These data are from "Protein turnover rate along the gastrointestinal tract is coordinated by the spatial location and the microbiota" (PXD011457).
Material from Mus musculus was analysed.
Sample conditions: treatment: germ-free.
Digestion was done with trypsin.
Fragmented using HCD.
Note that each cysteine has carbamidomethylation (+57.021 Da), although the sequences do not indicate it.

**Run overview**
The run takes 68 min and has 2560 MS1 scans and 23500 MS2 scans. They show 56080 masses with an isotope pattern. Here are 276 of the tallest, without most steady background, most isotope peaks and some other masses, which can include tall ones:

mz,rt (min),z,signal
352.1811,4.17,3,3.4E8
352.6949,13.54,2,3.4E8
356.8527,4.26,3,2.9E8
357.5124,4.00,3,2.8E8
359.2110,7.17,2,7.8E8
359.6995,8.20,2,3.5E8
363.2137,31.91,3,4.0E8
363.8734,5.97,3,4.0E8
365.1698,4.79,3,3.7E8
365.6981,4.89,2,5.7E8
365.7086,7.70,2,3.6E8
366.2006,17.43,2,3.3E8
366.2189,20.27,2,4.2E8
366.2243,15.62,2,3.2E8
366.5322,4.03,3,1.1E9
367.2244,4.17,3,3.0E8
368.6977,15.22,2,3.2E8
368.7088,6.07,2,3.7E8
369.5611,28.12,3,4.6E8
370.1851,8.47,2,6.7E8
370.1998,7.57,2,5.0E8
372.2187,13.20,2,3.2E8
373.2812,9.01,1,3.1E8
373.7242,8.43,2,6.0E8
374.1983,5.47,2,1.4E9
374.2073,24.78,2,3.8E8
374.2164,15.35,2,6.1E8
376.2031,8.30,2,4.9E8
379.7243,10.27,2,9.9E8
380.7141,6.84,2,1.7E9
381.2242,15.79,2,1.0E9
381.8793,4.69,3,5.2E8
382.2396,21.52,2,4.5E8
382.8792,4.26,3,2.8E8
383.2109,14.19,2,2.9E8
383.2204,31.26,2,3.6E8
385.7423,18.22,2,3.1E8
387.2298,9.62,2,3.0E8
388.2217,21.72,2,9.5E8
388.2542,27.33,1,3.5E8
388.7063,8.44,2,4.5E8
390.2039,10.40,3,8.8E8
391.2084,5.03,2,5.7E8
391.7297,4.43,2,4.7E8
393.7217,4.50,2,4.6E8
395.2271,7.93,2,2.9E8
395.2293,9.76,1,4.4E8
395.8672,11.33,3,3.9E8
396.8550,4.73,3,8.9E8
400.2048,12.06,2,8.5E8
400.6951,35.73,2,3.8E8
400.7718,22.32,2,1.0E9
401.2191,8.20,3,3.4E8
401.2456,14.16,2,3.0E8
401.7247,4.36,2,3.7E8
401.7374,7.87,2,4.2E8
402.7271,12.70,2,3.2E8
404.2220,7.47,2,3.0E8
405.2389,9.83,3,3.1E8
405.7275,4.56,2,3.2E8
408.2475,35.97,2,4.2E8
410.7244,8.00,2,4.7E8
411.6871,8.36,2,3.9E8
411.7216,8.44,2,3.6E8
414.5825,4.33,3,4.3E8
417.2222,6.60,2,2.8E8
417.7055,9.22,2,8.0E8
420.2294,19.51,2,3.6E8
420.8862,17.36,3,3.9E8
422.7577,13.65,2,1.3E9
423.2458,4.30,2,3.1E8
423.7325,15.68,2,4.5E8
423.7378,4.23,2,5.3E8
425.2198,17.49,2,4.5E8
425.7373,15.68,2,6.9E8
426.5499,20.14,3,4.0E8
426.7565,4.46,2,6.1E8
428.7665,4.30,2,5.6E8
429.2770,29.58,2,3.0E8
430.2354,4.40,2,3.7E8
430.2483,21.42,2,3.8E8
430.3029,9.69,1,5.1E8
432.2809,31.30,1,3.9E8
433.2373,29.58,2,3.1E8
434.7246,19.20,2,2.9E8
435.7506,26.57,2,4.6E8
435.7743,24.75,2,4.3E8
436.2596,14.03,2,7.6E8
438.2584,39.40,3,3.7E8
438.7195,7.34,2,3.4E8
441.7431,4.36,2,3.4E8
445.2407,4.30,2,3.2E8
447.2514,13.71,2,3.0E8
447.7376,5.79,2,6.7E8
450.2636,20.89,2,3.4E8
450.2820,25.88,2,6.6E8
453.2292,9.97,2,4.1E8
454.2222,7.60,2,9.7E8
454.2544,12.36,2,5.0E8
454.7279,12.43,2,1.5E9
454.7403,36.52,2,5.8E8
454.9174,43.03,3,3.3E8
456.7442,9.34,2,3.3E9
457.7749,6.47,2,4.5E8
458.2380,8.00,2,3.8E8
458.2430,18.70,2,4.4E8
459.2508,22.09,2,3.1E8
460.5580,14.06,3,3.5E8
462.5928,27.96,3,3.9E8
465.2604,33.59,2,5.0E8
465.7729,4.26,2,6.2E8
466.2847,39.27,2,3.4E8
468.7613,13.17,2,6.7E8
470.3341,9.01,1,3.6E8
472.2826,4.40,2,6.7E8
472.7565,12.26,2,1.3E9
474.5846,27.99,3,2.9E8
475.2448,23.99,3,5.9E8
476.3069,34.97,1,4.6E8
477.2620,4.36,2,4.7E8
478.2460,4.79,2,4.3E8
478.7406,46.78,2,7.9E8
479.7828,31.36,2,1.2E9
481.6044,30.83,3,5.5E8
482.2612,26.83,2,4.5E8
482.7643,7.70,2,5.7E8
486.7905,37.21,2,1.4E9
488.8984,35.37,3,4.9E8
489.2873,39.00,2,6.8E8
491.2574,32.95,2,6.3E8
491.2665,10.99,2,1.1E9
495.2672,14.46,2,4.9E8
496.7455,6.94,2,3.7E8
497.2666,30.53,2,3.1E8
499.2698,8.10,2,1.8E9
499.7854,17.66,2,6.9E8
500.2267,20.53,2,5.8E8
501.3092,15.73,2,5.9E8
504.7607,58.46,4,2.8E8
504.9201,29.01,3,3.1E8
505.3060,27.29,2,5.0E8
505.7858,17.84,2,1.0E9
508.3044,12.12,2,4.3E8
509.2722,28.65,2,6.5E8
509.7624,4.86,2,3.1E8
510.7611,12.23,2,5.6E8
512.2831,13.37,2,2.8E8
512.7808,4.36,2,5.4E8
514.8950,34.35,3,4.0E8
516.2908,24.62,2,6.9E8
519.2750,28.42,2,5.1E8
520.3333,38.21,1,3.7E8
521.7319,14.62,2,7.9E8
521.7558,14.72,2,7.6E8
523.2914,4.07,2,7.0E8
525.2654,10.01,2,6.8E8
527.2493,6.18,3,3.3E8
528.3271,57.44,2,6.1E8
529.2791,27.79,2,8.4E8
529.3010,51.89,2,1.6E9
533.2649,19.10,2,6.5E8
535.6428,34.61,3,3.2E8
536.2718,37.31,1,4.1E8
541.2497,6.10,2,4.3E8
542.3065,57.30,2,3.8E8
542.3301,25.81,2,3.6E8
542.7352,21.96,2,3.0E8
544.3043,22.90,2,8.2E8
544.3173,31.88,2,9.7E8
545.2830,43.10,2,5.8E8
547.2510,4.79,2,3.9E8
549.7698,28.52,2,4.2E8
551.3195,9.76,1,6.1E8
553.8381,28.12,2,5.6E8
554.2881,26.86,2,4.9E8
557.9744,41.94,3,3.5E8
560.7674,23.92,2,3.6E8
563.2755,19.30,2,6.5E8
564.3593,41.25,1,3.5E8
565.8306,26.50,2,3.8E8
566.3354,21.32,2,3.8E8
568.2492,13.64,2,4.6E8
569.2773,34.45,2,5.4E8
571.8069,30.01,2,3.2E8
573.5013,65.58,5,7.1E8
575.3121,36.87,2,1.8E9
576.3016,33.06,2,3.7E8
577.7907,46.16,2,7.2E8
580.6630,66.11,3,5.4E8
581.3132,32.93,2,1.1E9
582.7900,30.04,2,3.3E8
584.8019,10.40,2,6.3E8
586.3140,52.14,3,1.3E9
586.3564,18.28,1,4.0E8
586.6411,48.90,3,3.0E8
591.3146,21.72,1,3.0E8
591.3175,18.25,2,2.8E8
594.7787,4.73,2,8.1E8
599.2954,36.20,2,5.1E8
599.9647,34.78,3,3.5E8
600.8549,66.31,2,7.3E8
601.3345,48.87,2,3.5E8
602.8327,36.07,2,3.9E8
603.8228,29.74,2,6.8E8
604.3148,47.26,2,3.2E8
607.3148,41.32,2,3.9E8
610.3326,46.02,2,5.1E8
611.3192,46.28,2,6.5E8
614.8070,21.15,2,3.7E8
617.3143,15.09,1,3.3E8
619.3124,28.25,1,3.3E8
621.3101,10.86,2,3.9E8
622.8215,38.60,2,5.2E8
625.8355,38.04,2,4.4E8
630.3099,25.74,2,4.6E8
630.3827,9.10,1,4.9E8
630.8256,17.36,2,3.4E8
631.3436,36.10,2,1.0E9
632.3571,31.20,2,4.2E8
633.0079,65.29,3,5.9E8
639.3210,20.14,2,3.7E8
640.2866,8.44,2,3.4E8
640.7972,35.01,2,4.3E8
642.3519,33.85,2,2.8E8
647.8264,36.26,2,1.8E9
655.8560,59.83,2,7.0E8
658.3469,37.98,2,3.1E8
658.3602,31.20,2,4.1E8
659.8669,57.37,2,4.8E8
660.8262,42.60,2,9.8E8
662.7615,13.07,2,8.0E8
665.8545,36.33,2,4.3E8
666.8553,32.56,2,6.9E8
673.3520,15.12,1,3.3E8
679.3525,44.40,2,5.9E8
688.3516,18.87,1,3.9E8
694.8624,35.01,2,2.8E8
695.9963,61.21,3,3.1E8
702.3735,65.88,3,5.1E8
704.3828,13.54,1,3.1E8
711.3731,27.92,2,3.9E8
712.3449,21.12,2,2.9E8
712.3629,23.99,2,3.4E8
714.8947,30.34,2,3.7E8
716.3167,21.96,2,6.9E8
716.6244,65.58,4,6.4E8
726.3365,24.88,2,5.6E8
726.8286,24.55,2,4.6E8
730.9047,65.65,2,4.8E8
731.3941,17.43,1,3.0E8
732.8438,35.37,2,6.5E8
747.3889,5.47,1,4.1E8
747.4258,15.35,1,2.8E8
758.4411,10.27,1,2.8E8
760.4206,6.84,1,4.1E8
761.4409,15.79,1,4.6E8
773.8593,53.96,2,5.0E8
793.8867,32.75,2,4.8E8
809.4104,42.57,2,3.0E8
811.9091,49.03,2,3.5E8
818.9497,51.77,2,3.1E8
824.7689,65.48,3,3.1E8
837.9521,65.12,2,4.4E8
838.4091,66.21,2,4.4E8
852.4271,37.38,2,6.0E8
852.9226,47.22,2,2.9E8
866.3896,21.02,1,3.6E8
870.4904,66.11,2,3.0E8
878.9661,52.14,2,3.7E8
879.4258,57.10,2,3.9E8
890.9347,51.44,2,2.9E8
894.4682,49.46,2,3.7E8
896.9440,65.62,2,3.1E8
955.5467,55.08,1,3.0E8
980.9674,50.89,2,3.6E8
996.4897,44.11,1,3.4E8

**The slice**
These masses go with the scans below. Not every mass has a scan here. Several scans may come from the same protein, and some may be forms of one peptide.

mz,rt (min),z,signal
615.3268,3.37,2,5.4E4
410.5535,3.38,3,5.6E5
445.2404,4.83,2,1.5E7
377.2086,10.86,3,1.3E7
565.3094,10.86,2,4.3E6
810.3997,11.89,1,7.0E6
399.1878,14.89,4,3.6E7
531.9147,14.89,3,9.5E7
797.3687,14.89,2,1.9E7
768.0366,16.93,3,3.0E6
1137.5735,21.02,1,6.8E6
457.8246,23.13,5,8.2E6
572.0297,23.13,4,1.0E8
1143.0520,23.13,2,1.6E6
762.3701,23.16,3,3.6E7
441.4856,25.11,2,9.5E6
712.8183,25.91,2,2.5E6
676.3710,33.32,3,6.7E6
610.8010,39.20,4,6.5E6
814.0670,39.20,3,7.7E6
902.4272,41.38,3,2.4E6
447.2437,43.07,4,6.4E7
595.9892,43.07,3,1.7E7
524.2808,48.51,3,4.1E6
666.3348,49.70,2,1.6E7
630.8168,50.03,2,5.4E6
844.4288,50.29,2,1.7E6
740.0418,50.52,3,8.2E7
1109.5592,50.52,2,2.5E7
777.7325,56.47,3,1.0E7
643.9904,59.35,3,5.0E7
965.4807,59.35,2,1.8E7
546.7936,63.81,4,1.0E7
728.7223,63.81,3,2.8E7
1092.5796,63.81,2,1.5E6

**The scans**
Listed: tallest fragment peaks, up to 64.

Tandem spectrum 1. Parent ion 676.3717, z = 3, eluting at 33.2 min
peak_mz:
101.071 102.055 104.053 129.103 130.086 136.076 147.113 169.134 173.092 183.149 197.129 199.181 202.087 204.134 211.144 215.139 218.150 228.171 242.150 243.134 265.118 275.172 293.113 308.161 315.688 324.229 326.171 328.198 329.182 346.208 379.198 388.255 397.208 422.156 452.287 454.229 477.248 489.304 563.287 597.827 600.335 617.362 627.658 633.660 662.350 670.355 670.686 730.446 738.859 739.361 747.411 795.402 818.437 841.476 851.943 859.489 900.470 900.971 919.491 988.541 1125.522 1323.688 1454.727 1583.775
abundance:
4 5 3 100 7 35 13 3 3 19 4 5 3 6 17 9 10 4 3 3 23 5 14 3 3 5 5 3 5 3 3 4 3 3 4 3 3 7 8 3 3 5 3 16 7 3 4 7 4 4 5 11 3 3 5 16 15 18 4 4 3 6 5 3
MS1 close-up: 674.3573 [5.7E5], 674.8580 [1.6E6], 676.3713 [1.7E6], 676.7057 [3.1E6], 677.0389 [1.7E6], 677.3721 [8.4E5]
Explained peaks: [(129.103, "y1-H2O"), (900.971, "y15(2+) M+1"), (211.144, "b2-NH3"), (900.470, "y15(2+)"), (147.113, "y1"), (795.402, "y13(2+)"), (218.150, "y2"), (130.086, "y1-NH3"), (851.943, "y14(2+)"), (329.182, "y3-NH3"), (324.229, "int. PLL"), (102.055, "immonium E"), (739.361, "y12(2+) M+1"), (101.071, "immonium Q"), (738.859, "y12(2+)"), (228.171, "b2"), (452.287, "int. PLLQ"), (477.248, "y4"), (328.198, "y3-H2O"), (104.053, "immonium M"), (346.208, "y3")]
Possible sequences:
  VKPLLQVTRQEEEMQAK 99%

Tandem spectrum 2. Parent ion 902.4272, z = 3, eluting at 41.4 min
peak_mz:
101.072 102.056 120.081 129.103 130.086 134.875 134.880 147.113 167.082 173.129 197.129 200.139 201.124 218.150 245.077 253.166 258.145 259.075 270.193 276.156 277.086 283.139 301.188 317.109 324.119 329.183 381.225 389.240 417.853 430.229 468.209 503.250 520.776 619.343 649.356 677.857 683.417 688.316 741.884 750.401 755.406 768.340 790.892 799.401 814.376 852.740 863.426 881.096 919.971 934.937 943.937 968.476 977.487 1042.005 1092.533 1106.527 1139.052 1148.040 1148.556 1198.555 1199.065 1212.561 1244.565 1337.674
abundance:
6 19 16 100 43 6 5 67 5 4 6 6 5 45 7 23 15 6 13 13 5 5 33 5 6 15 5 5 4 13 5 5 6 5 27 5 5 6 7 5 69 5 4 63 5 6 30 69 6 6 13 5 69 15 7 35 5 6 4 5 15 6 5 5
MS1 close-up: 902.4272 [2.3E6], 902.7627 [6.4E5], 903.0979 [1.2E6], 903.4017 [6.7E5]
Explained peaks: [(129.103, "y1-H2O"), (881.096, "parent-CH4SO(3+)"), (755.406, "b6"), (977.487, "b16(2+)"), (147.113, "y1"), (799.401, "b13(2+)"), (218.150, "y2"), (130.086, "y1-NH3"), (1106.527, "b18(2+)"), (863.426, "b14(2+)"), (253.166, "b2-NH3"), (102.056, "immonium E"), (1042.005, "b17(2+)"), (329.183, "y3-H2O"), (430.229, "y4-CH4SO"), (270.193, "b2"), (245.077, "int. ED"), (741.884, "b12(2+)"), (520.776, "b8(2+)"), (919.971, "b15(2+)"), (101.072, "immonium Q"), (200.139, "y2-H2O"), (259.075, "int. EM(+15.99)-H2O"), (688.316, "y6-CH4SO"), (968.476, "b16-H2O(2+)"), (277.086, "int. EM(+15.99)"), (201.124, "y2-NH3"), (381.225, "b3-NH3"), (1337.674, "b11-NH3"), (1244.565, "b20(2+)"), (677.857, "b11(2+)"), (790.892, "b13-NH3(2+)")]
Possible sequences:
  LRQLEDERNSLQDQLDEEM(+15.99)EAK 99%

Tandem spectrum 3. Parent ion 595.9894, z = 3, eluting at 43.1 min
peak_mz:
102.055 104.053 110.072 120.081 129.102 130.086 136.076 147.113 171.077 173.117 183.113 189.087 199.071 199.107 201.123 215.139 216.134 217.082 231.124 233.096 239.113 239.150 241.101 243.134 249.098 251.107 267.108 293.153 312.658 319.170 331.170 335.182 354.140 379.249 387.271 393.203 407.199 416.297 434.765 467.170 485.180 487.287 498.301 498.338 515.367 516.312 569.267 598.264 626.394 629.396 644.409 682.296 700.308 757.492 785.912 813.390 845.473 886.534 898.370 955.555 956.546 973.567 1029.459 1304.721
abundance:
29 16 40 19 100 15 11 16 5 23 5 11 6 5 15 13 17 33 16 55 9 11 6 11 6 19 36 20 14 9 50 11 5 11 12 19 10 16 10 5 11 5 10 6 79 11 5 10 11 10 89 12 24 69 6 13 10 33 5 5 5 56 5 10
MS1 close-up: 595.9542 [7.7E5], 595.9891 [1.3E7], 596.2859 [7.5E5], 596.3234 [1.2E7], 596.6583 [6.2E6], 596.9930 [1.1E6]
Explained peaks: [(129.102, "y1-H2O"), (644.409, "y5"), (515.367, "y4"), (757.492, "y6"), (973.567, "y8"), (110.072, "immonium H"), (267.108, "int. HE"), (886.534, "y7"), (217.082, "int. ES"), (102.055, "immonium E"), (700.308, "b6"), (216.134, "b2"), (104.053, "immonium M"), (147.113, "y1"), (416.297, "y3"), (201.123, "int. IS"), (130.086, "y1-NH3"), (813.390, "b7"), (215.139, "int. EL-CO"), (682.296, "b6-H2O"), (485.180, "int. HESM"), (379.249, "y6(2+)"), (335.182, "b3-H2O"), (626.394, "y5-H2O"), (189.087, "int. ES-CO"), (243.134, "int. EL"), (407.199, "b7(2+)"), (498.301, "int. LEVR"), (1304.721, "y11"), (434.765, "y7-H2O(2+)"), (239.113, "int. HE-CO"), (249.098, "int. HE-H2O"), (199.071, "int. ES-H2O"), (498.338, "y4-NH3"), (785.912, "y13(2+)"), (956.546, "y8-NH3"), (955.555, "y8-H2O"), (487.287, "y8(2+)"), (569.267, "b5"), (354.140, "int. HES"), (1029.459, "b9"), (183.113, "int. IS-H2O"), (199.107, "b2-NH3")]
Possible sequences:
  SKHESMISELEVRLK 99%

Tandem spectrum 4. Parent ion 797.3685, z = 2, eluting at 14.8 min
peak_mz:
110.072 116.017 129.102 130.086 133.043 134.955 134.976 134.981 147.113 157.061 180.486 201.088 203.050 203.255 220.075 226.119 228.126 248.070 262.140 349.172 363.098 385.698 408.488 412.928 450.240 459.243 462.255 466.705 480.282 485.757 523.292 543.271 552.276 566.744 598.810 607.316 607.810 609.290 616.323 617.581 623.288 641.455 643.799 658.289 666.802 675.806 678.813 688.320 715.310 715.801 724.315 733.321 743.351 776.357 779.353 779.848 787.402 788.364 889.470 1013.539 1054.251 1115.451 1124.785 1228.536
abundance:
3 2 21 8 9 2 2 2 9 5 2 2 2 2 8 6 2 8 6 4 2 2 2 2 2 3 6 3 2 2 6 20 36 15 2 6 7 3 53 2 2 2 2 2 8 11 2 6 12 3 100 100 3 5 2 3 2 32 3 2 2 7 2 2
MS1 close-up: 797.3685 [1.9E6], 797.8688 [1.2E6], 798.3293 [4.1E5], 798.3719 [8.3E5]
Explained peaks: [(724.315, "b13(2+)"), (616.323, "y11(2+)"), (788.364, "parent-H2O(2+)"), (129.102, "y1-H2O"), (566.744, "b10(2+)"), (715.310, "b13-H2O(2+)"), (147.113, "y1"), (133.043, "a1"), (130.086, "y1-NH3"), (248.070, "b2"), (666.802, "b12(2+)"), (220.075, "a2"), (607.810, "y11-NH3(2+)"), (1115.451, "b10-NH3"), (607.316, "y11-H2O(2+)"), (523.292, "y9(2+)"), (262.140, "y2"), (462.255, "y4"), (349.172, "y3"), (715.801, "b13-NH3(2+)"), (889.470, "y8"), (466.705, "b8(2+)"), (1228.536, "b11-NH3"), (201.088, "int. AE"), (363.098, "b3"), (658.289, "b12-NH3(2+)"), (623.288, "b11(2+)")]
Possible sequences:
  CSDGERARAELSDK 99%

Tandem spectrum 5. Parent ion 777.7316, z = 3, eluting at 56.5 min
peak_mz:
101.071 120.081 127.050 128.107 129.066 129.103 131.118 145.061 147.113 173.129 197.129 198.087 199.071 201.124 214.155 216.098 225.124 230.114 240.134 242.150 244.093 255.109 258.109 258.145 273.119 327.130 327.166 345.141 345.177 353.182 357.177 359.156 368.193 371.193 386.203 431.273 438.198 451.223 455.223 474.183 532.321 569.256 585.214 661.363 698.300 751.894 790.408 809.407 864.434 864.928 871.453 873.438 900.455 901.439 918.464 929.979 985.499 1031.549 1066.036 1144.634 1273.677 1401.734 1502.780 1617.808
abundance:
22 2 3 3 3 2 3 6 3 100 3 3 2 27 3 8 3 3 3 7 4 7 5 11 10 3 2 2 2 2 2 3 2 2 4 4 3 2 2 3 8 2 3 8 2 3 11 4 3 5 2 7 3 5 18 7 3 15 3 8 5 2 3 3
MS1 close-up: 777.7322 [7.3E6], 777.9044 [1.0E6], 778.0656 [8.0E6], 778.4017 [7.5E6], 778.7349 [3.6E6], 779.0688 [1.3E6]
Explained peaks: [(173.129, "a2"), (201.124, "b2"), (101.071, "immonium Q"), (918.464, "y7"), (1031.549, "y8"), (258.145, "b3"), (790.408, "y6"), (273.119, "int. GSQ"), (532.321, "y4"), (216.098, "int. SQ"), (661.363, "y5"), (1144.634, "y9"), (255.109, "int. GSQ-H2O"), (873.438, "y14(2+)"), (242.150, "int. QL"), (929.979, "y15(2+)"), (145.061, "int. GS"), (1273.677, "y10"), (864.928, "y14-NH3(2+)"), (258.109, "int. QE"), (901.439, "y7-NH3"), (809.407, "y13(2+)"), (244.093, "int. QD"), (386.203, "int. LGSQ"), (431.273, "y3"), (214.155, "int. QL-CO"), (900.455, "y7-H2O"), (1617.808, "y13"), (327.130, "int. QDT-H2O"), (751.894, "y12(2+)"), (230.114, "int. TQ"), (1066.036, "y18(2+)"), (359.156, "int. TQE"), (198.087, "int. SQ-H2O"), (1502.780, "y12"), (864.434, "y14-H2O(2+)"), (147.113, "y1"), (474.183, "int. DTQE"), (127.050, "int. GS-H2O"), (240.134, "b3-H2O"), (985.499, "y16-NH3(2+)"), (353.182, "int. QEL-H2O"), (357.177, "int. LQD"), (345.177, "b4"), (451.223, "y7-NH3(2+)"), (1401.734, "y11"), (345.141, "int. QDT"), (371.193, "int. QEL"), (455.223, "b5-H2O"), (327.166, "b4-H2O"), (129.103, "y1-H2O")]
Possible sequences:
  SLGSQLQDTQELLQEETRQK 99%

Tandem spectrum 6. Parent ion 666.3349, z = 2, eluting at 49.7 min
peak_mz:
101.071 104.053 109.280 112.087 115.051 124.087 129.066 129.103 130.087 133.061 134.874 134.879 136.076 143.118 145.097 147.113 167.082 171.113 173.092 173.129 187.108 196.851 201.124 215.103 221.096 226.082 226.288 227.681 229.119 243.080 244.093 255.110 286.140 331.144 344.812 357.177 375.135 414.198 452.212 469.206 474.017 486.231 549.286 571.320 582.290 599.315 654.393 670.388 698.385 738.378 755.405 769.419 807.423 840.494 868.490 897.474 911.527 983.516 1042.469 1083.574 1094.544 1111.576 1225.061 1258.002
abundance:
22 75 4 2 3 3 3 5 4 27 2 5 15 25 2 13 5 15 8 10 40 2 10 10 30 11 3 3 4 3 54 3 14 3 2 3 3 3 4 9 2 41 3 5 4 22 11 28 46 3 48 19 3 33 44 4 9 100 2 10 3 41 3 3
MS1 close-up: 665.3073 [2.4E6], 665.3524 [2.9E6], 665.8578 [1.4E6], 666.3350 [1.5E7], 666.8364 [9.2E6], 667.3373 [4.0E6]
Explained peaks: [(983.516, "b9"), (104.053, "immonium M"), (244.093, "int. DQ"), (755.405, "b7"), (698.385, "b6"), (868.490, "b8"), (1111.576, "b10"), (486.231, "b4"), (187.108, "a2"), (840.494, "a8"), (221.096, "y2"), (670.388, "a6"), (143.118, "int. GL-CO"), (101.071, "immonium Q"), (599.315, "b5"), (171.113, "int. GL"), (286.140, "int. GLD"), (201.124, "int. LD-CO"), (1083.574, "a10"), (215.103, "b2"), (469.206, "b4-NH3"), (571.320, "a5"), (582.290, "b5-NH3"), (229.119, "int. LD"), (331.144, "y3-H2O"), (738.378, "b7-NH3"), (1094.544, "b10-NH3"), (414.198, "int. GLDQ"), (375.135, "int. DQM"), (357.177, "int. LDQ"), (112.087, "immonium R-NH3")]
Possible sequences:
  DVDRIVGLDQMA 99%

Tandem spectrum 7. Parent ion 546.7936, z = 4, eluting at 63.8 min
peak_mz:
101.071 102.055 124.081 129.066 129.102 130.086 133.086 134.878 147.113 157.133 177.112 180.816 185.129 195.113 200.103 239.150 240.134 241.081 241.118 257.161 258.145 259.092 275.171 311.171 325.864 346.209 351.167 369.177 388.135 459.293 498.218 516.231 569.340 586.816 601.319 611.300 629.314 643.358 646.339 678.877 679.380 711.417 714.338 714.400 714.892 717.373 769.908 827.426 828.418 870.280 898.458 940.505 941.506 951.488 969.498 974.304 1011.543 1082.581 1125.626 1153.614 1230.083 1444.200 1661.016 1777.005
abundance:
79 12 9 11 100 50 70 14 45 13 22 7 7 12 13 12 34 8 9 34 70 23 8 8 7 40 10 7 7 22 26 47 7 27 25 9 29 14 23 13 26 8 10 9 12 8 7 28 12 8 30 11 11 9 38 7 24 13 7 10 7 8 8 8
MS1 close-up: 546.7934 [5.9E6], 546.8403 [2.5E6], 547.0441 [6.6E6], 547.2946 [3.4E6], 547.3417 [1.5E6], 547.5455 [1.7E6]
Explained peaks: [(129.102, "y1-H2O"), (101.071, "immonium Q"), (258.145, "b2"), (130.086, "y1-NH3"), (516.231, "b4"), (147.113, "y1"), (346.209, "y3"), (257.161, "y2-H2O"), (240.134, "b2-H2O"), (629.314, "b5"), (586.816, "y10(2+)"), (498.218, "b4-H2O"), (601.319, "a5"), (459.293, "y4"), (643.358, "y11(2+)"), (678.877, "y12(2+)"), (828.418, "b7"), (102.055, "immonium E"), (714.400, "y13(2+)"), (611.300, "b5-H2O"), (241.118, "b2-NH3"), (275.171, "y2"), (717.373, "y6"), (388.135, "int. EEE"), (369.177, "b3-H2O"), (769.908, "y14-NH3(2+)")]
Possible sequences:
  KEEELQAALARLDEEIAQK 99%

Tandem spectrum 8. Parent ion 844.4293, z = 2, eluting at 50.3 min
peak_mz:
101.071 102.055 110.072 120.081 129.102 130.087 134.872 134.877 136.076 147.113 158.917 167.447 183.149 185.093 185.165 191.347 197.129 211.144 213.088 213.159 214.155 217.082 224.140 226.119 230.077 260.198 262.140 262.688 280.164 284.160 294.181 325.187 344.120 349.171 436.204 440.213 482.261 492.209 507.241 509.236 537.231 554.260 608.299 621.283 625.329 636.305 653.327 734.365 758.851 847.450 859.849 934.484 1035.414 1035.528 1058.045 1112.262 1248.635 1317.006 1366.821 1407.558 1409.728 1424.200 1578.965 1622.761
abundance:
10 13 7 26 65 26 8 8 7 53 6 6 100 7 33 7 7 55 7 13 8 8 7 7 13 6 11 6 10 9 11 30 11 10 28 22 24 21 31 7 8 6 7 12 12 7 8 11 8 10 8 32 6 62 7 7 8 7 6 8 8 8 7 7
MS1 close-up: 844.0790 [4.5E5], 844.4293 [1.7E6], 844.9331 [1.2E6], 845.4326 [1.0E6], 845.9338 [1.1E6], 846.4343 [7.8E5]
Explained peaks: [(183.149, "a2"), (129.102, "y1-H2O"), (1035.528, "y10"), (211.144, "b2"), (147.113, "y1"), (934.484, "y9"), (507.241, "y5"), (325.187, "b3"), (436.204, "y4"), (130.087, "y1-NH3"), (440.213, "b4"), (230.077, "int. ND"), (625.329, "a6"), (621.283, "y6"), (734.365, "y7"), (344.120, "int. NDN"), (262.140, "y2"), (847.450, "y8"), (349.171, "y3"), (537.231, "b5-NH3"), (653.327, "b6"), (1248.635, "y12"), (636.305, "b6-NH3"), (554.260, "b5")]
Possible sequences:
  PLNDNVTSLLNASSDK 99%

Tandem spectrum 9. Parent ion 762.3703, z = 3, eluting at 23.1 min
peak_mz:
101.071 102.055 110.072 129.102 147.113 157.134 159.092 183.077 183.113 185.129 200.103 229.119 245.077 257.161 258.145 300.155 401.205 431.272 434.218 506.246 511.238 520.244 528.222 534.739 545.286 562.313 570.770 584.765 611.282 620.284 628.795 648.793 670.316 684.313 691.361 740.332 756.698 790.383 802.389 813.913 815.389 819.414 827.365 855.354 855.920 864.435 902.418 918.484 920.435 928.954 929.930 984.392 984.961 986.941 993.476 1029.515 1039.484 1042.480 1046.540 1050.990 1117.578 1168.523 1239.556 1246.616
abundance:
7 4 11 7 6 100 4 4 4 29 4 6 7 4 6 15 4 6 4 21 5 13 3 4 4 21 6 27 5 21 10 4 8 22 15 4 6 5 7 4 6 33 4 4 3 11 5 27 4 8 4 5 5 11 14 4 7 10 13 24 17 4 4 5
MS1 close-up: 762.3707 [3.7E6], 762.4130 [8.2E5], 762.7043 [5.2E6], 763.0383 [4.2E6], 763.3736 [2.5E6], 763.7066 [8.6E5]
Explained peaks: [(157.134, "a2"), (819.414, "y6"), (185.129, "b2"), (918.484, "y7"), (584.765, "b10(2+)"), (1050.990, "y17(2+)"), (684.313, "b12(2+)"), (620.284, "b11(2+)"), (562.313, "y4"), (1117.578, "y9"), (691.361, "y5"), (300.155, "b3"), (993.476, "y16(2+)"), (520.244, "b9(2+)"), (1046.540, "y8"), (110.072, "immonium H"), (864.435, "y14(2+)"), (1042.480, "y17-NH3(2+)"), (928.954, "y15(2+)"), (1039.484, "b9"), (245.077, "int. DE"), (101.071, "immonium Q"), (802.389, "y6-NH3"), (129.102, "y1-H2O"), (815.389, "b7"), (756.698, "parent-NH3(3+)"), (147.113, "y1"), (258.145, "y2-NH3"), (431.272, "y3"), (229.119, "int. LD"), (902.418, "b8"), (984.961, "y16-NH3(2+)"), (511.238, "b9-H2O(2+)"), (1246.616, "y10"), (611.282, "b11-H2O(2+)"), (1168.523, "b10"), (200.103, "int. AQ"), (1029.515, "y8-NH3"), (813.913, "y13(2+)"), (102.055, "immonium E"), (401.205, "y6-H2O(2+)"), (920.435, "y15-NH3(2+)"), (257.161, "y2-H2O"), (1239.556, "b11"), (545.286, "y4-NH3"), (855.920, "y14-NH3(2+)")]
Possible sequences:
  ALDEETRSHEAQVQEMRQK 99%

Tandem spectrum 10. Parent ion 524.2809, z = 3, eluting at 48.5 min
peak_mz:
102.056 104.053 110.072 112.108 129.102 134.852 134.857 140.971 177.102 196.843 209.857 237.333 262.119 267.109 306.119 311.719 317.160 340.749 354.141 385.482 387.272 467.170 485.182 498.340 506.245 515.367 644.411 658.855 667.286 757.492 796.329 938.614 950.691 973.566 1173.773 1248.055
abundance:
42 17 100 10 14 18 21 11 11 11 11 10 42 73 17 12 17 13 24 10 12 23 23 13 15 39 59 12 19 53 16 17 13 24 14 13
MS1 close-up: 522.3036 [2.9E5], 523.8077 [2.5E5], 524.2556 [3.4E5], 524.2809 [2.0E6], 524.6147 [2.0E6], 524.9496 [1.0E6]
Compared with scan 3, this peptide measures about 215.13 Da lighter. Recurring here: scan 3's y4, y5, y6 and y8. Shifted by that mass: that scan's b5 to 354.141 (b3 here), b6 to 485.182 (b4 here).
Explained peaks: [(110.072, "immonium H"), (267.109, "b2"), (644.411, "y5"), (757.492, "y6"), (102.056, "immonium E"), (515.367, "y4"), (354.141, "b3"), (973.566, "y8"), (485.182, "b4"), (467.170, "b4-H2O"), (667.286, "b6-H2O"), (104.053, "immonium M"), (796.329, "b7-H2O"), (129.102, "y1-H2O"), (498.340, "y4-NH3")]
Possible sequences:
  HESMISELEVRLK 99%

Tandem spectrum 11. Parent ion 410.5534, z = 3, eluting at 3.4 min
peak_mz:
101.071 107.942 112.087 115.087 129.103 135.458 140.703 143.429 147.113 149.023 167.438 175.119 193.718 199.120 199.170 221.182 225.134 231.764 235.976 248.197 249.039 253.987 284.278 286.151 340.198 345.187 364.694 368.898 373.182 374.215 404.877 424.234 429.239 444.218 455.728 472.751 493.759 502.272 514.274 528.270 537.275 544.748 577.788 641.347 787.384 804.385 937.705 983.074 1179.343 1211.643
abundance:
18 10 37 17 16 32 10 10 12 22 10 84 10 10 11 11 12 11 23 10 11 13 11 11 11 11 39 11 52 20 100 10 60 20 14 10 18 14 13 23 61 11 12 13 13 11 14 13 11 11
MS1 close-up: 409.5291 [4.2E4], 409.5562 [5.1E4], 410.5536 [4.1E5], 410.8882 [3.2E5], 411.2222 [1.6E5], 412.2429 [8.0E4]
Explained peaks: [(404.877, "parent-NH3(3+)"), (175.119, "y1"), (537.275, "y9(2+)"), (429.239, "y7(2+)"), (373.182, "b3"), (364.694, "b6(2+)"), (112.087, "immonium R-NH3"), (528.270, "b9(2+)"), (374.215, "y3"), (444.218, "b4"), (493.759, "y8(2+)"), (101.071, "immonium Q"), (455.728, "b8-NH3(2+)"), (502.272, "y4"), (641.347, "y5-NH3"), (345.187, "a3"), (286.151, "y2-NH3")]
Possible sequences:
  RSEAQRQAQR 99%

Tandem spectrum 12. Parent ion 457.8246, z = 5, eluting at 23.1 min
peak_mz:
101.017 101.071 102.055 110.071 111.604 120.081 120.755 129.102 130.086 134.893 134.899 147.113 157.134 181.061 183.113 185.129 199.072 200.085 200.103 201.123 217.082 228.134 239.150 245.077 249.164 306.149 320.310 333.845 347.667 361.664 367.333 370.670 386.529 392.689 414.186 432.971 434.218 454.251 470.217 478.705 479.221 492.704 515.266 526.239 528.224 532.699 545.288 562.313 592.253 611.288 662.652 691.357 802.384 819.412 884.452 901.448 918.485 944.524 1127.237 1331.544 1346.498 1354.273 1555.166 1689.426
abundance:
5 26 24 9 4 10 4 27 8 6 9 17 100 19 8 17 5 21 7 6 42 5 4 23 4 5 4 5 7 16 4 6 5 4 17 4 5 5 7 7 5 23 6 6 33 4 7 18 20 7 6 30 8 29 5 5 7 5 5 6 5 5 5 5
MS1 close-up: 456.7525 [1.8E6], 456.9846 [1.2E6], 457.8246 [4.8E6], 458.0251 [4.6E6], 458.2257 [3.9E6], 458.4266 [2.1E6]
The same neutral mass as scan 9, in a different charge state and at about the same time. The peaks in common include scan 9's b2, y1, y4, y5, y6 and y7.
Explained peaks: [(157.134, "a2"), (691.357, "y5"), (819.412, "y6"), (129.102, "y1-H2O"), (101.071, "immonium Q"), (102.055, "immonium E"), (562.313, "y4"), (185.129, "b2"), (147.113, "y1"), (110.071, "immonium H"), (130.086, "y1-NH3"), (802.384, "y6-NH3"), (545.288, "y4-NH3"), (611.288, "b11-H2O(2+)"), (918.485, "y7"), (662.652, "y16(3+)"), (515.266, "y8-NH3(2+)"), (901.448, "y7-NH3")]
Possible sequences:
  ALDEETRSHEAQVQEMRQK 90%

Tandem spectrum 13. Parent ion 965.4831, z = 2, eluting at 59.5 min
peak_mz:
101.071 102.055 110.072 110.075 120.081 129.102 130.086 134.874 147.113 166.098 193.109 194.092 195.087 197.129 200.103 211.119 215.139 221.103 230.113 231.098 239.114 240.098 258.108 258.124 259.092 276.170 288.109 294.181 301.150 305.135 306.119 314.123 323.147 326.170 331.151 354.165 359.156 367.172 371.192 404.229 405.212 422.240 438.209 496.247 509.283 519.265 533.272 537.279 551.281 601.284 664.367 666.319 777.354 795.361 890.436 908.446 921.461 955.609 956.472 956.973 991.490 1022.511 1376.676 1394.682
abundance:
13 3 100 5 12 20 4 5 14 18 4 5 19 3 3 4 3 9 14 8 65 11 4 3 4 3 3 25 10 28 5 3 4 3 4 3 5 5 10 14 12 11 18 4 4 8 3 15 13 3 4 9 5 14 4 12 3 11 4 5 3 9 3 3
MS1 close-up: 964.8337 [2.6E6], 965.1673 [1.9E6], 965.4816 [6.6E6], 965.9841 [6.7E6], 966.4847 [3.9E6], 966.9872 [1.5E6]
Explained peaks: [(110.072, "immonium H"), (239.114, "b2"), (294.181, "y2"), (129.102, "y1-H2O"), (438.209, "b4"), (537.279, "b5"), (230.113, "int. TQ"), (404.229, "y3-H2O"), (795.361, "b7"), (147.113, "y1"), (101.071, "immonium Q"), (551.281, "y4"), (908.446, "b8"), (405.212, "y3-NH3"), (120.081, "immonium F"), (422.240, "y3"), (240.098, "int. EQ-H2O"), (371.192, "int. EQL"), (301.150, "int. TQA"), (221.103, "b2-H2O"), (1022.511, "y8"), (666.319, "b6"), (231.098, "int. TE"), (519.265, "b5-H2O"), (367.172, "b3"), (359.156, "int. TEQ"), (956.973, "parent-NH3(2+)"), (777.354, "b7-H2O"), (509.283, "a5"), (211.119, "a2"), (890.436, "b8-H2O"), (664.367, "y5"), (258.108, "int. EQ"), (259.092, "int. EE"), (130.086, "y1-NH3"), (496.247, "b9-H2O(2+)"), (956.472, "parent-H2O(2+)"), (197.129, "int. LT-H2O"), (276.170, "y2-H2O"), (533.272, "y4-H2O"), (991.490, "b9-H2O"), (215.139, "int. LT"), (921.461, "y7"), (102.055, "immonium E"), (200.103, "int. QA")]
Possible sequences:
  HTQAVEELTEQLEQFK 99%

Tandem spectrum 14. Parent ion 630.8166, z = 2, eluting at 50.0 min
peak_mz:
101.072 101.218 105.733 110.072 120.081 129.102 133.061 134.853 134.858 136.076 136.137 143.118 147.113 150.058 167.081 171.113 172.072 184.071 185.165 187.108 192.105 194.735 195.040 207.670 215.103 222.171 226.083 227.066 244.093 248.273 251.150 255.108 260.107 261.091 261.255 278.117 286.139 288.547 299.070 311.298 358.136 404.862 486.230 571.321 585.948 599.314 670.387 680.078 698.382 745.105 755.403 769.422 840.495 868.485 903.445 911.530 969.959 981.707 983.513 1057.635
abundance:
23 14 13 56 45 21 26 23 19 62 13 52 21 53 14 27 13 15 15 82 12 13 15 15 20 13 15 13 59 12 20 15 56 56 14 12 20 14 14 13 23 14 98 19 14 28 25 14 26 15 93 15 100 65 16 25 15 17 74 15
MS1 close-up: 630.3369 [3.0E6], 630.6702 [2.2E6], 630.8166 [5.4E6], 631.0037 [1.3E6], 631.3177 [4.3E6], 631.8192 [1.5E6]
Against scan 6, this peptide measures about 71.04 Da lighter. Shared peaks include that scan's b2, b4, b5, b6, b7, b8 and b9. Shifted by that mass: scan 6's y2 to 150.058 (y1 here).
Explained peaks: [(840.495, "a8"), (486.230, "b4"), (755.403, "b7"), (187.108, "a2"), (983.513, "b9"), (868.485, "b8"), (260.107, "y2-H2O"), (261.091, "y2-NH3"), (150.058, "y1"), (599.314, "b5"), (698.382, "b6"), (670.387, "a6"), (101.072, "immonium Q"), (215.103, "b2"), (286.139, "int. GLD"), (571.321, "a5"), (278.117, "y2")]
Possible sequences:
  DVDRIVGLDQM 99%

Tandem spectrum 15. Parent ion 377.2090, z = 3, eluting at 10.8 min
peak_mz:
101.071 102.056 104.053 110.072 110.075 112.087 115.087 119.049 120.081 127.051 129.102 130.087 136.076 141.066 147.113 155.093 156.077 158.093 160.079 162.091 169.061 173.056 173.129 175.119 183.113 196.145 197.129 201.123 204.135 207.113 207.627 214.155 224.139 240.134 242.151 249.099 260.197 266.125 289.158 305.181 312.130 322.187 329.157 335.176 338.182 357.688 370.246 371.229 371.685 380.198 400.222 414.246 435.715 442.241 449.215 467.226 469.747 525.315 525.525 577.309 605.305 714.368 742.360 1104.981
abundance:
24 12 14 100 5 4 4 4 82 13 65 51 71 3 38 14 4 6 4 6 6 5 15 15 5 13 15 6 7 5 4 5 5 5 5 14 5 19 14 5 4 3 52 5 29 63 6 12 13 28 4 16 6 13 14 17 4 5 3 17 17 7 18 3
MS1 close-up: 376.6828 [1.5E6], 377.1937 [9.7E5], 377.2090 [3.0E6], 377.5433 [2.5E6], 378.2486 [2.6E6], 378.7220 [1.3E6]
Explained peaks: [(110.072, "immonium H"), (136.076, "immonium Y"), (129.102, "y1-H2O"), (329.157, "b3"), (130.087, "y1-NH3"), (147.113, "y1"), (101.071, "immonium Q"), (742.360, "b6"), (605.305, "b5"), (577.309, "a5"), (414.246, "a4"), (371.685, "b6(2+)"), (442.241, "b4"), (371.229, "y3-NH3"), (714.368, "a6"), (435.715, "b7(2+)"), (370.246, "y3-H2O"), (525.315, "y4"), (260.197, "y2"), (173.056, "b2"), (312.130, "b3-NH3"), (156.077, "b3-H2O(2+)"), (112.087, "immonium R-NH3")]
Possible sequences:
  GDRIYHQLK 99%

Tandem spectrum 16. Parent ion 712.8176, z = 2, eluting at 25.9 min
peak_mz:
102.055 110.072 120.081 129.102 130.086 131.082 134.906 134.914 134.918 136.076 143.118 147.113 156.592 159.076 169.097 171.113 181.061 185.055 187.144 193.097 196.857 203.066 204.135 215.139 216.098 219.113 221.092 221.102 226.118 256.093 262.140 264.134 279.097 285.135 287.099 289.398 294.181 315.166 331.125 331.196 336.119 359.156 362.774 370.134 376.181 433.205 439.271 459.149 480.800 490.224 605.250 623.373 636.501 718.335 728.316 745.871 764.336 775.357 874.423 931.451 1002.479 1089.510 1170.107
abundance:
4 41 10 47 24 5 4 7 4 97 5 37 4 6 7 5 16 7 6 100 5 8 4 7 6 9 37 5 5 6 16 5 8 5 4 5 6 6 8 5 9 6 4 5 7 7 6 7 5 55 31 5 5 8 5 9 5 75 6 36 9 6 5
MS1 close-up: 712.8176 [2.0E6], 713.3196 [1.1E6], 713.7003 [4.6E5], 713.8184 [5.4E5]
Explained peaks: [(193.097, "a2"), (136.076, "immonium Y"), (775.357, "y8"), (490.224, "y5"), (129.102, "y1-H2O"), (147.113, "y1"), (221.092, "b2"), (931.451, "y10"), (605.250, "y6"), (130.086, "y1-NH3"), (262.140, "y2"), (1002.479, "y11"), (336.119, "b3"), (718.335, "y7"), (203.066, "int. DS"), (331.125, "int. DSAG"), (279.097, "int. YD"), (376.181, "y3"), (185.055, "int. DS-H2O"), (433.205, "y4"), (1089.510, "y12"), (874.423, "y9"), (216.098, "int. SAG"), (359.156, "y3-NH3"), (315.166, "int. SAGV"), (159.076, "int. SA"), (143.118, "int. GL-CO"), (171.113, "int. GL"), (131.082, "int. SA-CO"), (287.099, "int. GND")]
Possible sequences:
  GYDSAGVGLDGGNDK 99%

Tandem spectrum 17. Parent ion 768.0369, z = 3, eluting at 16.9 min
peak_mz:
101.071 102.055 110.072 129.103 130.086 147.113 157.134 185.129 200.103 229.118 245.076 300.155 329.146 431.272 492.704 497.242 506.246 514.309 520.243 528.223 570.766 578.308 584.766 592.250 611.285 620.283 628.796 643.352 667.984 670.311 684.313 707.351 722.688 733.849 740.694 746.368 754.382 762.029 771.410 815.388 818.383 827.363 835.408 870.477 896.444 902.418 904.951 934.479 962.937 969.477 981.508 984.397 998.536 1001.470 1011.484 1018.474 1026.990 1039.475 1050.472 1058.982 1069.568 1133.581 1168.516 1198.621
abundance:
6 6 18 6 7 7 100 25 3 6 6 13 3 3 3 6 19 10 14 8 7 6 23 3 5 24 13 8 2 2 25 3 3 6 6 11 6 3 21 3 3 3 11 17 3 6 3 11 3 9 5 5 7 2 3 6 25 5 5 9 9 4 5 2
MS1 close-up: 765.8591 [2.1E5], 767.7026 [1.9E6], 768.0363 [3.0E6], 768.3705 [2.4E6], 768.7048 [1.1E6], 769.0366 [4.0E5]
Explained peaks: [(157.134, "a2"), (185.129, "b2"), (684.313, "b12(2+)"), (1026.990, "y17-CH4SO(2+)"), (620.283, "b11(2+)"), (584.766, "b10(2+)"), (771.410, "y6-CH4SO"), (110.072, "immonium H"), (870.477, "y7-CH4SO"), (520.243, "b9(2+)"), (300.155, "b3"), (746.368, "parent-CH4SO(3+)"), (835.408, "y6"), (934.479, "y7"), (514.309, "y4-CH4SO"), (969.477, "y16-CH4SO(2+)"), (1069.568, "y9-CH4SO"), (1058.982, "y17(2+)"), (643.352, "y5-CH4SO"), (998.536, "y8-CH4SO"), (130.086, "y1-NH3"), (147.113, "y1"), (229.118, "int. LD"), (245.076, "int. DE"), (101.071, "immonium Q"), (578.308, "y4"), (129.103, "y1-H2O"), (733.849, "b13(2+)"), (102.055, "immonium E"), (902.418, "b8"), (1168.516, "b10"), (1050.472, "y17-NH3(2+)"), (1039.475, "b9"), (1133.581, "y9"), (762.029, "parent-NH3(3+)"), (815.388, "b7"), (431.272, "y3"), (200.103, "int. AQ"), (1011.484, "a9"), (707.351, "y5"), (818.383, "y6-NH3"), (329.146, "int. EAQ"), (667.984, "y16(3+)"), (1198.621, "y10-CH4SO"), (1001.470, "y16(2+)")]
Possible sequences:
  ALDEETRSHEAQVQEM(+15.99)RQK selected as M+1 99%

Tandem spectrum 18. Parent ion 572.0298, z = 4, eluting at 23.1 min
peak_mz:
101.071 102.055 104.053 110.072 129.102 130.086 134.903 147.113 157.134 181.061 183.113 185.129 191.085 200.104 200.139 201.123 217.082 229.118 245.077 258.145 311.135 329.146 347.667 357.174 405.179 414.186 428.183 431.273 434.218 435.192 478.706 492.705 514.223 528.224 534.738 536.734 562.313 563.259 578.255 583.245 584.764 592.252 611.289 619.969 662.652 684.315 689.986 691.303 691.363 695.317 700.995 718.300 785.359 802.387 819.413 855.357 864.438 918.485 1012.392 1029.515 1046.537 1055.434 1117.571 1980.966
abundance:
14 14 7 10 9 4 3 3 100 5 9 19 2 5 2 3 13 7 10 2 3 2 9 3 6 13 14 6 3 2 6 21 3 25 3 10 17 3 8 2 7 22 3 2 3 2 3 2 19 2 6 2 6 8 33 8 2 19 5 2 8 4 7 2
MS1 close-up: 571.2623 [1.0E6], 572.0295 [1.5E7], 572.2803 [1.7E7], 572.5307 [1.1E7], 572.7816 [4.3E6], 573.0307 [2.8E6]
The same neutral mass as scan 9, at another charge and at about the same time. Shared peaks include scan 9's y3, y4, y5, y6, y7, y8, y9 and y14(2+).
Explained peaks: [(157.134, "a2"), (819.413, "y6"), (918.485, "y7"), (185.129, "b2"), (691.363, "y5"), (562.313, "y4"), (102.055, "immonium E"), (101.071, "immonium Q"), (217.082, "int. DE-CO"), (245.077, "int. DE"), (110.072, "immonium H"), (129.102, "y1-H2O"), (802.387, "y6-NH3"), (1046.537, "y8"), (1117.571, "y9"), (229.118, "int. LD"), (104.053, "immonium M"), (584.764, "b10(2+)"), (700.995, "y17(3+)"), (431.273, "y3"), (200.104, "int. AQ"), (130.086, "y1-NH3"), (201.123, "int. LD-CO"), (662.652, "y16(3+)"), (311.135, "int. EAQ-H2O"), (147.113, "y1"), (1029.515, "y8-NH3"), (329.146, "int. EAQ"), (684.315, "b12(2+)"), (864.438, "y14(2+)"), (258.145, "y2-NH3")]
Possible sequences:
  ALDEETRSHEAQVQEMRQK 99%

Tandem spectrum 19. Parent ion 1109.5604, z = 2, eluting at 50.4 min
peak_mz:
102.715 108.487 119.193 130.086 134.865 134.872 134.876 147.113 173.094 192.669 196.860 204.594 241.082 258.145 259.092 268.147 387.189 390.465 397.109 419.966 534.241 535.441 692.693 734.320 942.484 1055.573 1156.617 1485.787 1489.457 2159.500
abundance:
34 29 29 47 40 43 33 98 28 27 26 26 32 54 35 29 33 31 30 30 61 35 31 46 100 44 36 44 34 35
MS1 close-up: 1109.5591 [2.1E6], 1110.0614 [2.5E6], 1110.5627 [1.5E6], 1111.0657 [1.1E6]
Explained peaks: [(942.484, "b8"), (147.113, "y1"), (534.241, "y4"), (258.145, "y2-H2O"), (130.086, "y1-NH3"), (734.320, "y6"), (1055.573, "b9"), (1156.617, "b10"), (259.092, "int. EE"), (387.189, "y3-H2O"), (241.082, "int. EE-H2O")]
Possible sequences:
  LLEERVSDLTTNLAEEEEK 90%

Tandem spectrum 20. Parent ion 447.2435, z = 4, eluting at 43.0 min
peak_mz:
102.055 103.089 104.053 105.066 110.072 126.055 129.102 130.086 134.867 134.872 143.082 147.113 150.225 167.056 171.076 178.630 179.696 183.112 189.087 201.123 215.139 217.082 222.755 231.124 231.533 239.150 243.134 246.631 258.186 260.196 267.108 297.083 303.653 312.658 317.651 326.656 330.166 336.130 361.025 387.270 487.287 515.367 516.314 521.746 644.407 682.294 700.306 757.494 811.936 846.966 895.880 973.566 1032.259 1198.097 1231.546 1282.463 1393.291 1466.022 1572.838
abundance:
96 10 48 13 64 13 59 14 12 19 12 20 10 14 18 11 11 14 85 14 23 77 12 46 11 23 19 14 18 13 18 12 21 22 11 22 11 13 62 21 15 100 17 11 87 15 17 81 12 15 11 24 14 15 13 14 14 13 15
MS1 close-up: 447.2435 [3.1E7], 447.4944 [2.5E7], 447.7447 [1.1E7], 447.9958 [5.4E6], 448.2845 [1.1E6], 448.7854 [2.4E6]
Same neutral mass as scan 3, at another charge and at about the same time. Recurring here: that scan's b6, y1, y4, y5, y6, y8 and y8(2+).
Explained peaks: [(515.367, "y4"), (102.055, "immonium E"), (644.407, "y5"), (757.494, "y6"), (110.072, "immonium H"), (129.102, "y1-H2O"), (104.053, "immonium M"), (973.566, "y8"), (147.113, "y1"), (258.186, "y4(2+)"), (700.306, "b6"), (487.287, "y8(2+)"), (682.294, "b6-H2O"), (130.086, "y1-NH3"), (260.196, "y2"), (330.166, "int. ISE")]
Possible sequences:
  SKHESMISELEVRLK 99%

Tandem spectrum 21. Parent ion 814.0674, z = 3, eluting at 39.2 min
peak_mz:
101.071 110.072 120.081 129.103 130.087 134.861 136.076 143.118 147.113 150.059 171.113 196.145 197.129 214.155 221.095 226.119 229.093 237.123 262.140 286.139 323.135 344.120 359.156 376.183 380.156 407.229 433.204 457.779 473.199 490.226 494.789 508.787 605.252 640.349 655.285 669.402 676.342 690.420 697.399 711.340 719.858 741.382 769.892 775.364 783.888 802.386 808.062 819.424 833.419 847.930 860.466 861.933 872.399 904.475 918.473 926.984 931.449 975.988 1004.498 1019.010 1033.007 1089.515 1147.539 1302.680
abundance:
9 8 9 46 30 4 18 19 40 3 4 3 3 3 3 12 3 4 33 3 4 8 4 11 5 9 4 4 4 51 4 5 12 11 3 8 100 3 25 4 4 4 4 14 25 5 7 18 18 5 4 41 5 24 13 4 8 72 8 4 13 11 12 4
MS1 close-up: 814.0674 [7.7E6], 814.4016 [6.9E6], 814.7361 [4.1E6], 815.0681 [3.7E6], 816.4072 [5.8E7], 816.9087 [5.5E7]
Compared with scan 16, this peptide measures about 1015.56 Da heavier. Shared peaks include that scan's y2, y3, y4, y5, y6, y8, y10 and y12.
Explained peaks: [(676.342, "b11(2+)"), (975.988, "b18(2+)"), (490.226, "y5"), (129.103, "y1-H2O"), (861.933, "b16(2+)"), (147.113, "y1"), (262.140, "y2"), (130.087, "y1-NH3"), (783.888, "b14(2+)"), (697.399, "b6"), (143.118, "a2"), (833.419, "b15(2+)"), (136.076, "immonium Y"), (775.364, "y8"), (1033.007, "b20(2+)"), (918.473, "b17(2+)"), (605.252, "y6"), (1147.539, "b22(2+)"), (1089.515, "y12"), (376.183, "y3"), (101.071, "immonium Q"), (931.449, "y10"), (1004.498, "b19(2+)"), (669.402, "a6"), (344.120, "int. DGGN"), (808.062, "parent-H2O(3+)"), (508.787, "b8(2+)"), (872.399, "y17(2+)"), (171.113, "b2"), (860.466, "b7"), (719.858, "b12(2+)"), (433.204, "y4"), (359.156, "y3-NH3"), (711.340, "b12-NH3(2+)"), (473.199, "y5-NH3"), (286.139, "int. GLD"), (229.093, "int. GGN")]
Possible sequences:
  GLQRLEYRGYDSAGVGLDGGNDK 99%

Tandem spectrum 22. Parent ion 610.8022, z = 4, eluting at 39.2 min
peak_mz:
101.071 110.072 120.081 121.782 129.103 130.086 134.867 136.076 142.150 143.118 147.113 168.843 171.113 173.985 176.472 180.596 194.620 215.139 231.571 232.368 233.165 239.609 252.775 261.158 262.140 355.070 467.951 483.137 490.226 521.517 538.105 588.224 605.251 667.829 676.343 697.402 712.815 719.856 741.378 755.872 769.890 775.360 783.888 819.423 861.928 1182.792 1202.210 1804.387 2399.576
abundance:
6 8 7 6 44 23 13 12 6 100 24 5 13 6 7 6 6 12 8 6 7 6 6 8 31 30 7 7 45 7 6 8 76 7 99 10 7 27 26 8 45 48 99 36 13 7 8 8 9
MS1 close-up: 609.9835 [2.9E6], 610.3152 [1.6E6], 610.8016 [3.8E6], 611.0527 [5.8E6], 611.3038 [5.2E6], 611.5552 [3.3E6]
The same neutral mass as scan 21, at another charge and at about the same time. Shared peaks include that scan's b12(2+), b14(2+), b16(2+), y1, y2, y5, y6 and y8.
Explained peaks: [(143.118, "a2"), (676.343, "b11(2+)"), (783.888, "b14(2+)"), (605.251, "y6"), (775.360, "y8"), (490.226, "y5"), (129.103, "y1-H2O"), (262.140, "y2"), (719.856, "b12(2+)"), (147.113, "y1"), (130.086, "y1-NH3"), (171.113, "b2"), (861.928, "b16(2+)"), (136.076, "immonium Y"), (697.402, "b6"), (588.224, "y6-NH3"), (667.829, "b11-NH3(2+)"), (712.815, "y15(2+)"), (101.071, "immonium Q")]
Possible sequences:
  GLQRLEYRGYDSAGVGLDGGNDK 99%

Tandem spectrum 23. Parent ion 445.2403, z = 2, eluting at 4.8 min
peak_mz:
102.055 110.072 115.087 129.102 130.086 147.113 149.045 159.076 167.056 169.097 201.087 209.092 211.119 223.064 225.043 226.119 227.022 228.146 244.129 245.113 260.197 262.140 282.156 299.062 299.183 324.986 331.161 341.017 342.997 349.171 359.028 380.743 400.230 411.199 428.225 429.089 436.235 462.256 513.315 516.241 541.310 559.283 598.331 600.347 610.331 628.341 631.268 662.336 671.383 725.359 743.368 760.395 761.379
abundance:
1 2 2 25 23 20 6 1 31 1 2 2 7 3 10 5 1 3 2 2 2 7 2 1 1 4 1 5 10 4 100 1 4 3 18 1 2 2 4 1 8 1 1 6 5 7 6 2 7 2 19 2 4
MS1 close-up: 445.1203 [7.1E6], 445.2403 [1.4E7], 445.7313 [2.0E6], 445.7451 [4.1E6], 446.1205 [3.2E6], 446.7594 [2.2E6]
Against scan 4, the neutral mass is about 704.26 Da lighter. Shared peaks include scan 4's y1, y2, y3 and y4.
Explained peaks: [(129.102, "y1-H2O"), (130.086, "y1-NH3"), (147.113, "y1"), (743.368, "b7"), (428.225, "b4"), (541.310, "b5"), (262.140, "y2"), (211.119, "b2-NH3"), (628.341, "b6"), (600.347, "a6"), (610.331, "b6-H2O"), (513.315, "a5"), (400.230, "a4"), (349.171, "y3"), (228.146, "b2"), (411.199, "b4-NH3"), (245.113, "y2-NH3"), (662.336, "y6"), (282.156, "b3-NH3"), (244.129, "y2-H2O"), (436.235, "parent-H2O(2+)"), (725.359, "b7-H2O"), (462.256, "y4"), (299.183, "b3"), (331.161, "y3-H2O"), (102.055, "immonium E")]
Possible sequences:
  ARAELSDK 99%

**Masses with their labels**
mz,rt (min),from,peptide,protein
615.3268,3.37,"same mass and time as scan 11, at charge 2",RSEAQRQAQR,Vars1
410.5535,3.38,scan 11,RSEAQRQAQR,Vars1
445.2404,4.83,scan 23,ARAELSDK,Myh11
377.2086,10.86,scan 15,GDRIYHQLK,Vars1
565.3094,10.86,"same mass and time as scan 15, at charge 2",GDRIYHQLK,Vars1
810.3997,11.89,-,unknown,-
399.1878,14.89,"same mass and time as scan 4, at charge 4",CSDGERARAELSDK,Myh11
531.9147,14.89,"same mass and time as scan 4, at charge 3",CSDGERARAELSDK,Myh11
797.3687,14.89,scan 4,CSDGERARAELSDK,Myh11
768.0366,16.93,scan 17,ALDEETRSHEAQVQEM(+15.99)RQK selected as M+1,Myh11
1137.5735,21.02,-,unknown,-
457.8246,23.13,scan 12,ALDEETRSHEAQVQEMRQK,Myh11
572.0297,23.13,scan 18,ALDEETRSHEAQVQEMRQK,Myh11
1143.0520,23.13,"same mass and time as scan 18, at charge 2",ALDEETRSHEAQVQEMRQK,Myh11
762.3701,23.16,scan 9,ALDEETRSHEAQVQEMRQK,Myh11
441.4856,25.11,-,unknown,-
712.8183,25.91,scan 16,GYDSAGVGLDGGNDK,Gfpt1
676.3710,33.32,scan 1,VKPLLQVTRQEEEMQAK,Myh11
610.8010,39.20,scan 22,GLQRLEYRGYDSAGVGLDGGNDK,Gfpt1
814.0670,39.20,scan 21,GLQRLEYRGYDSAGVGLDGGNDK,Gfpt1
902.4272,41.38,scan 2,LRQLEDERNSLQDQLDEEM(+15.99)EAK,Myh11
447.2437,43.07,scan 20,SKHESMISELEVRLK,Myh11
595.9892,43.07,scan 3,SKHESMISELEVRLK,Myh11
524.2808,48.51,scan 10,HESMISELEVRLK,Myh11
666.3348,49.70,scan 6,DVDRIVGLDQMA,Myh11
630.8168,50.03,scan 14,DVDRIVGLDQM,Myh11
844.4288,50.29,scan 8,PLNDNVTSLLNASSDK,Myh11
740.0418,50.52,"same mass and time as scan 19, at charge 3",LLEERVSDLTTNLAEEEEK,Myh11
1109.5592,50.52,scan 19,LLEERVSDLTTNLAEEEEK,Myh11
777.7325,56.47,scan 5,SLGSQLQDTQELLQEETRQK,Myh11
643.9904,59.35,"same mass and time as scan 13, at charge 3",HTQAVEELTEQLEQFK,Myh11
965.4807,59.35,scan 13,HTQAVEELTEQLEQFK,Myh11
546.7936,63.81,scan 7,KEEELQAALARLDEEIAQK,Myh11
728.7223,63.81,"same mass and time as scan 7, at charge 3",KEEELQAALARLDEEIAQK,Myh11
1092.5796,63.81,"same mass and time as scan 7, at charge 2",KEEELQAALARLDEEIAQK,Myh11

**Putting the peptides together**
- Scans 1, 2, 3, 4, 5, 6, 7, 8, 9, 10, 12, 13, 14, 17, 18, 19, 20 and 23: 14 peptides of Myosin-11 (Myh11, O08638). These scans cover residues 598-613, 621-632, 841-857, 1003-1021, 1030-1044, 1088-1106, 1182-1216, 1268-1281, 1312-1331 and 1338-1359 of its 1972 residues.
- Scans 11 and 15: 2 peptides of Valine--tRNA ligase (Vars1, Q9Z1Q9). These scans cover residues 423-431 and 1207-1216 of its 1263 residues.
- Scans 16, 21 and 22: 2 peptides of Glutamine--fructose-6-phosphate aminotransferase [isomerizing] 1 (Gfpt1, P47856). These scans cover residues 26-48 of its 697 residues.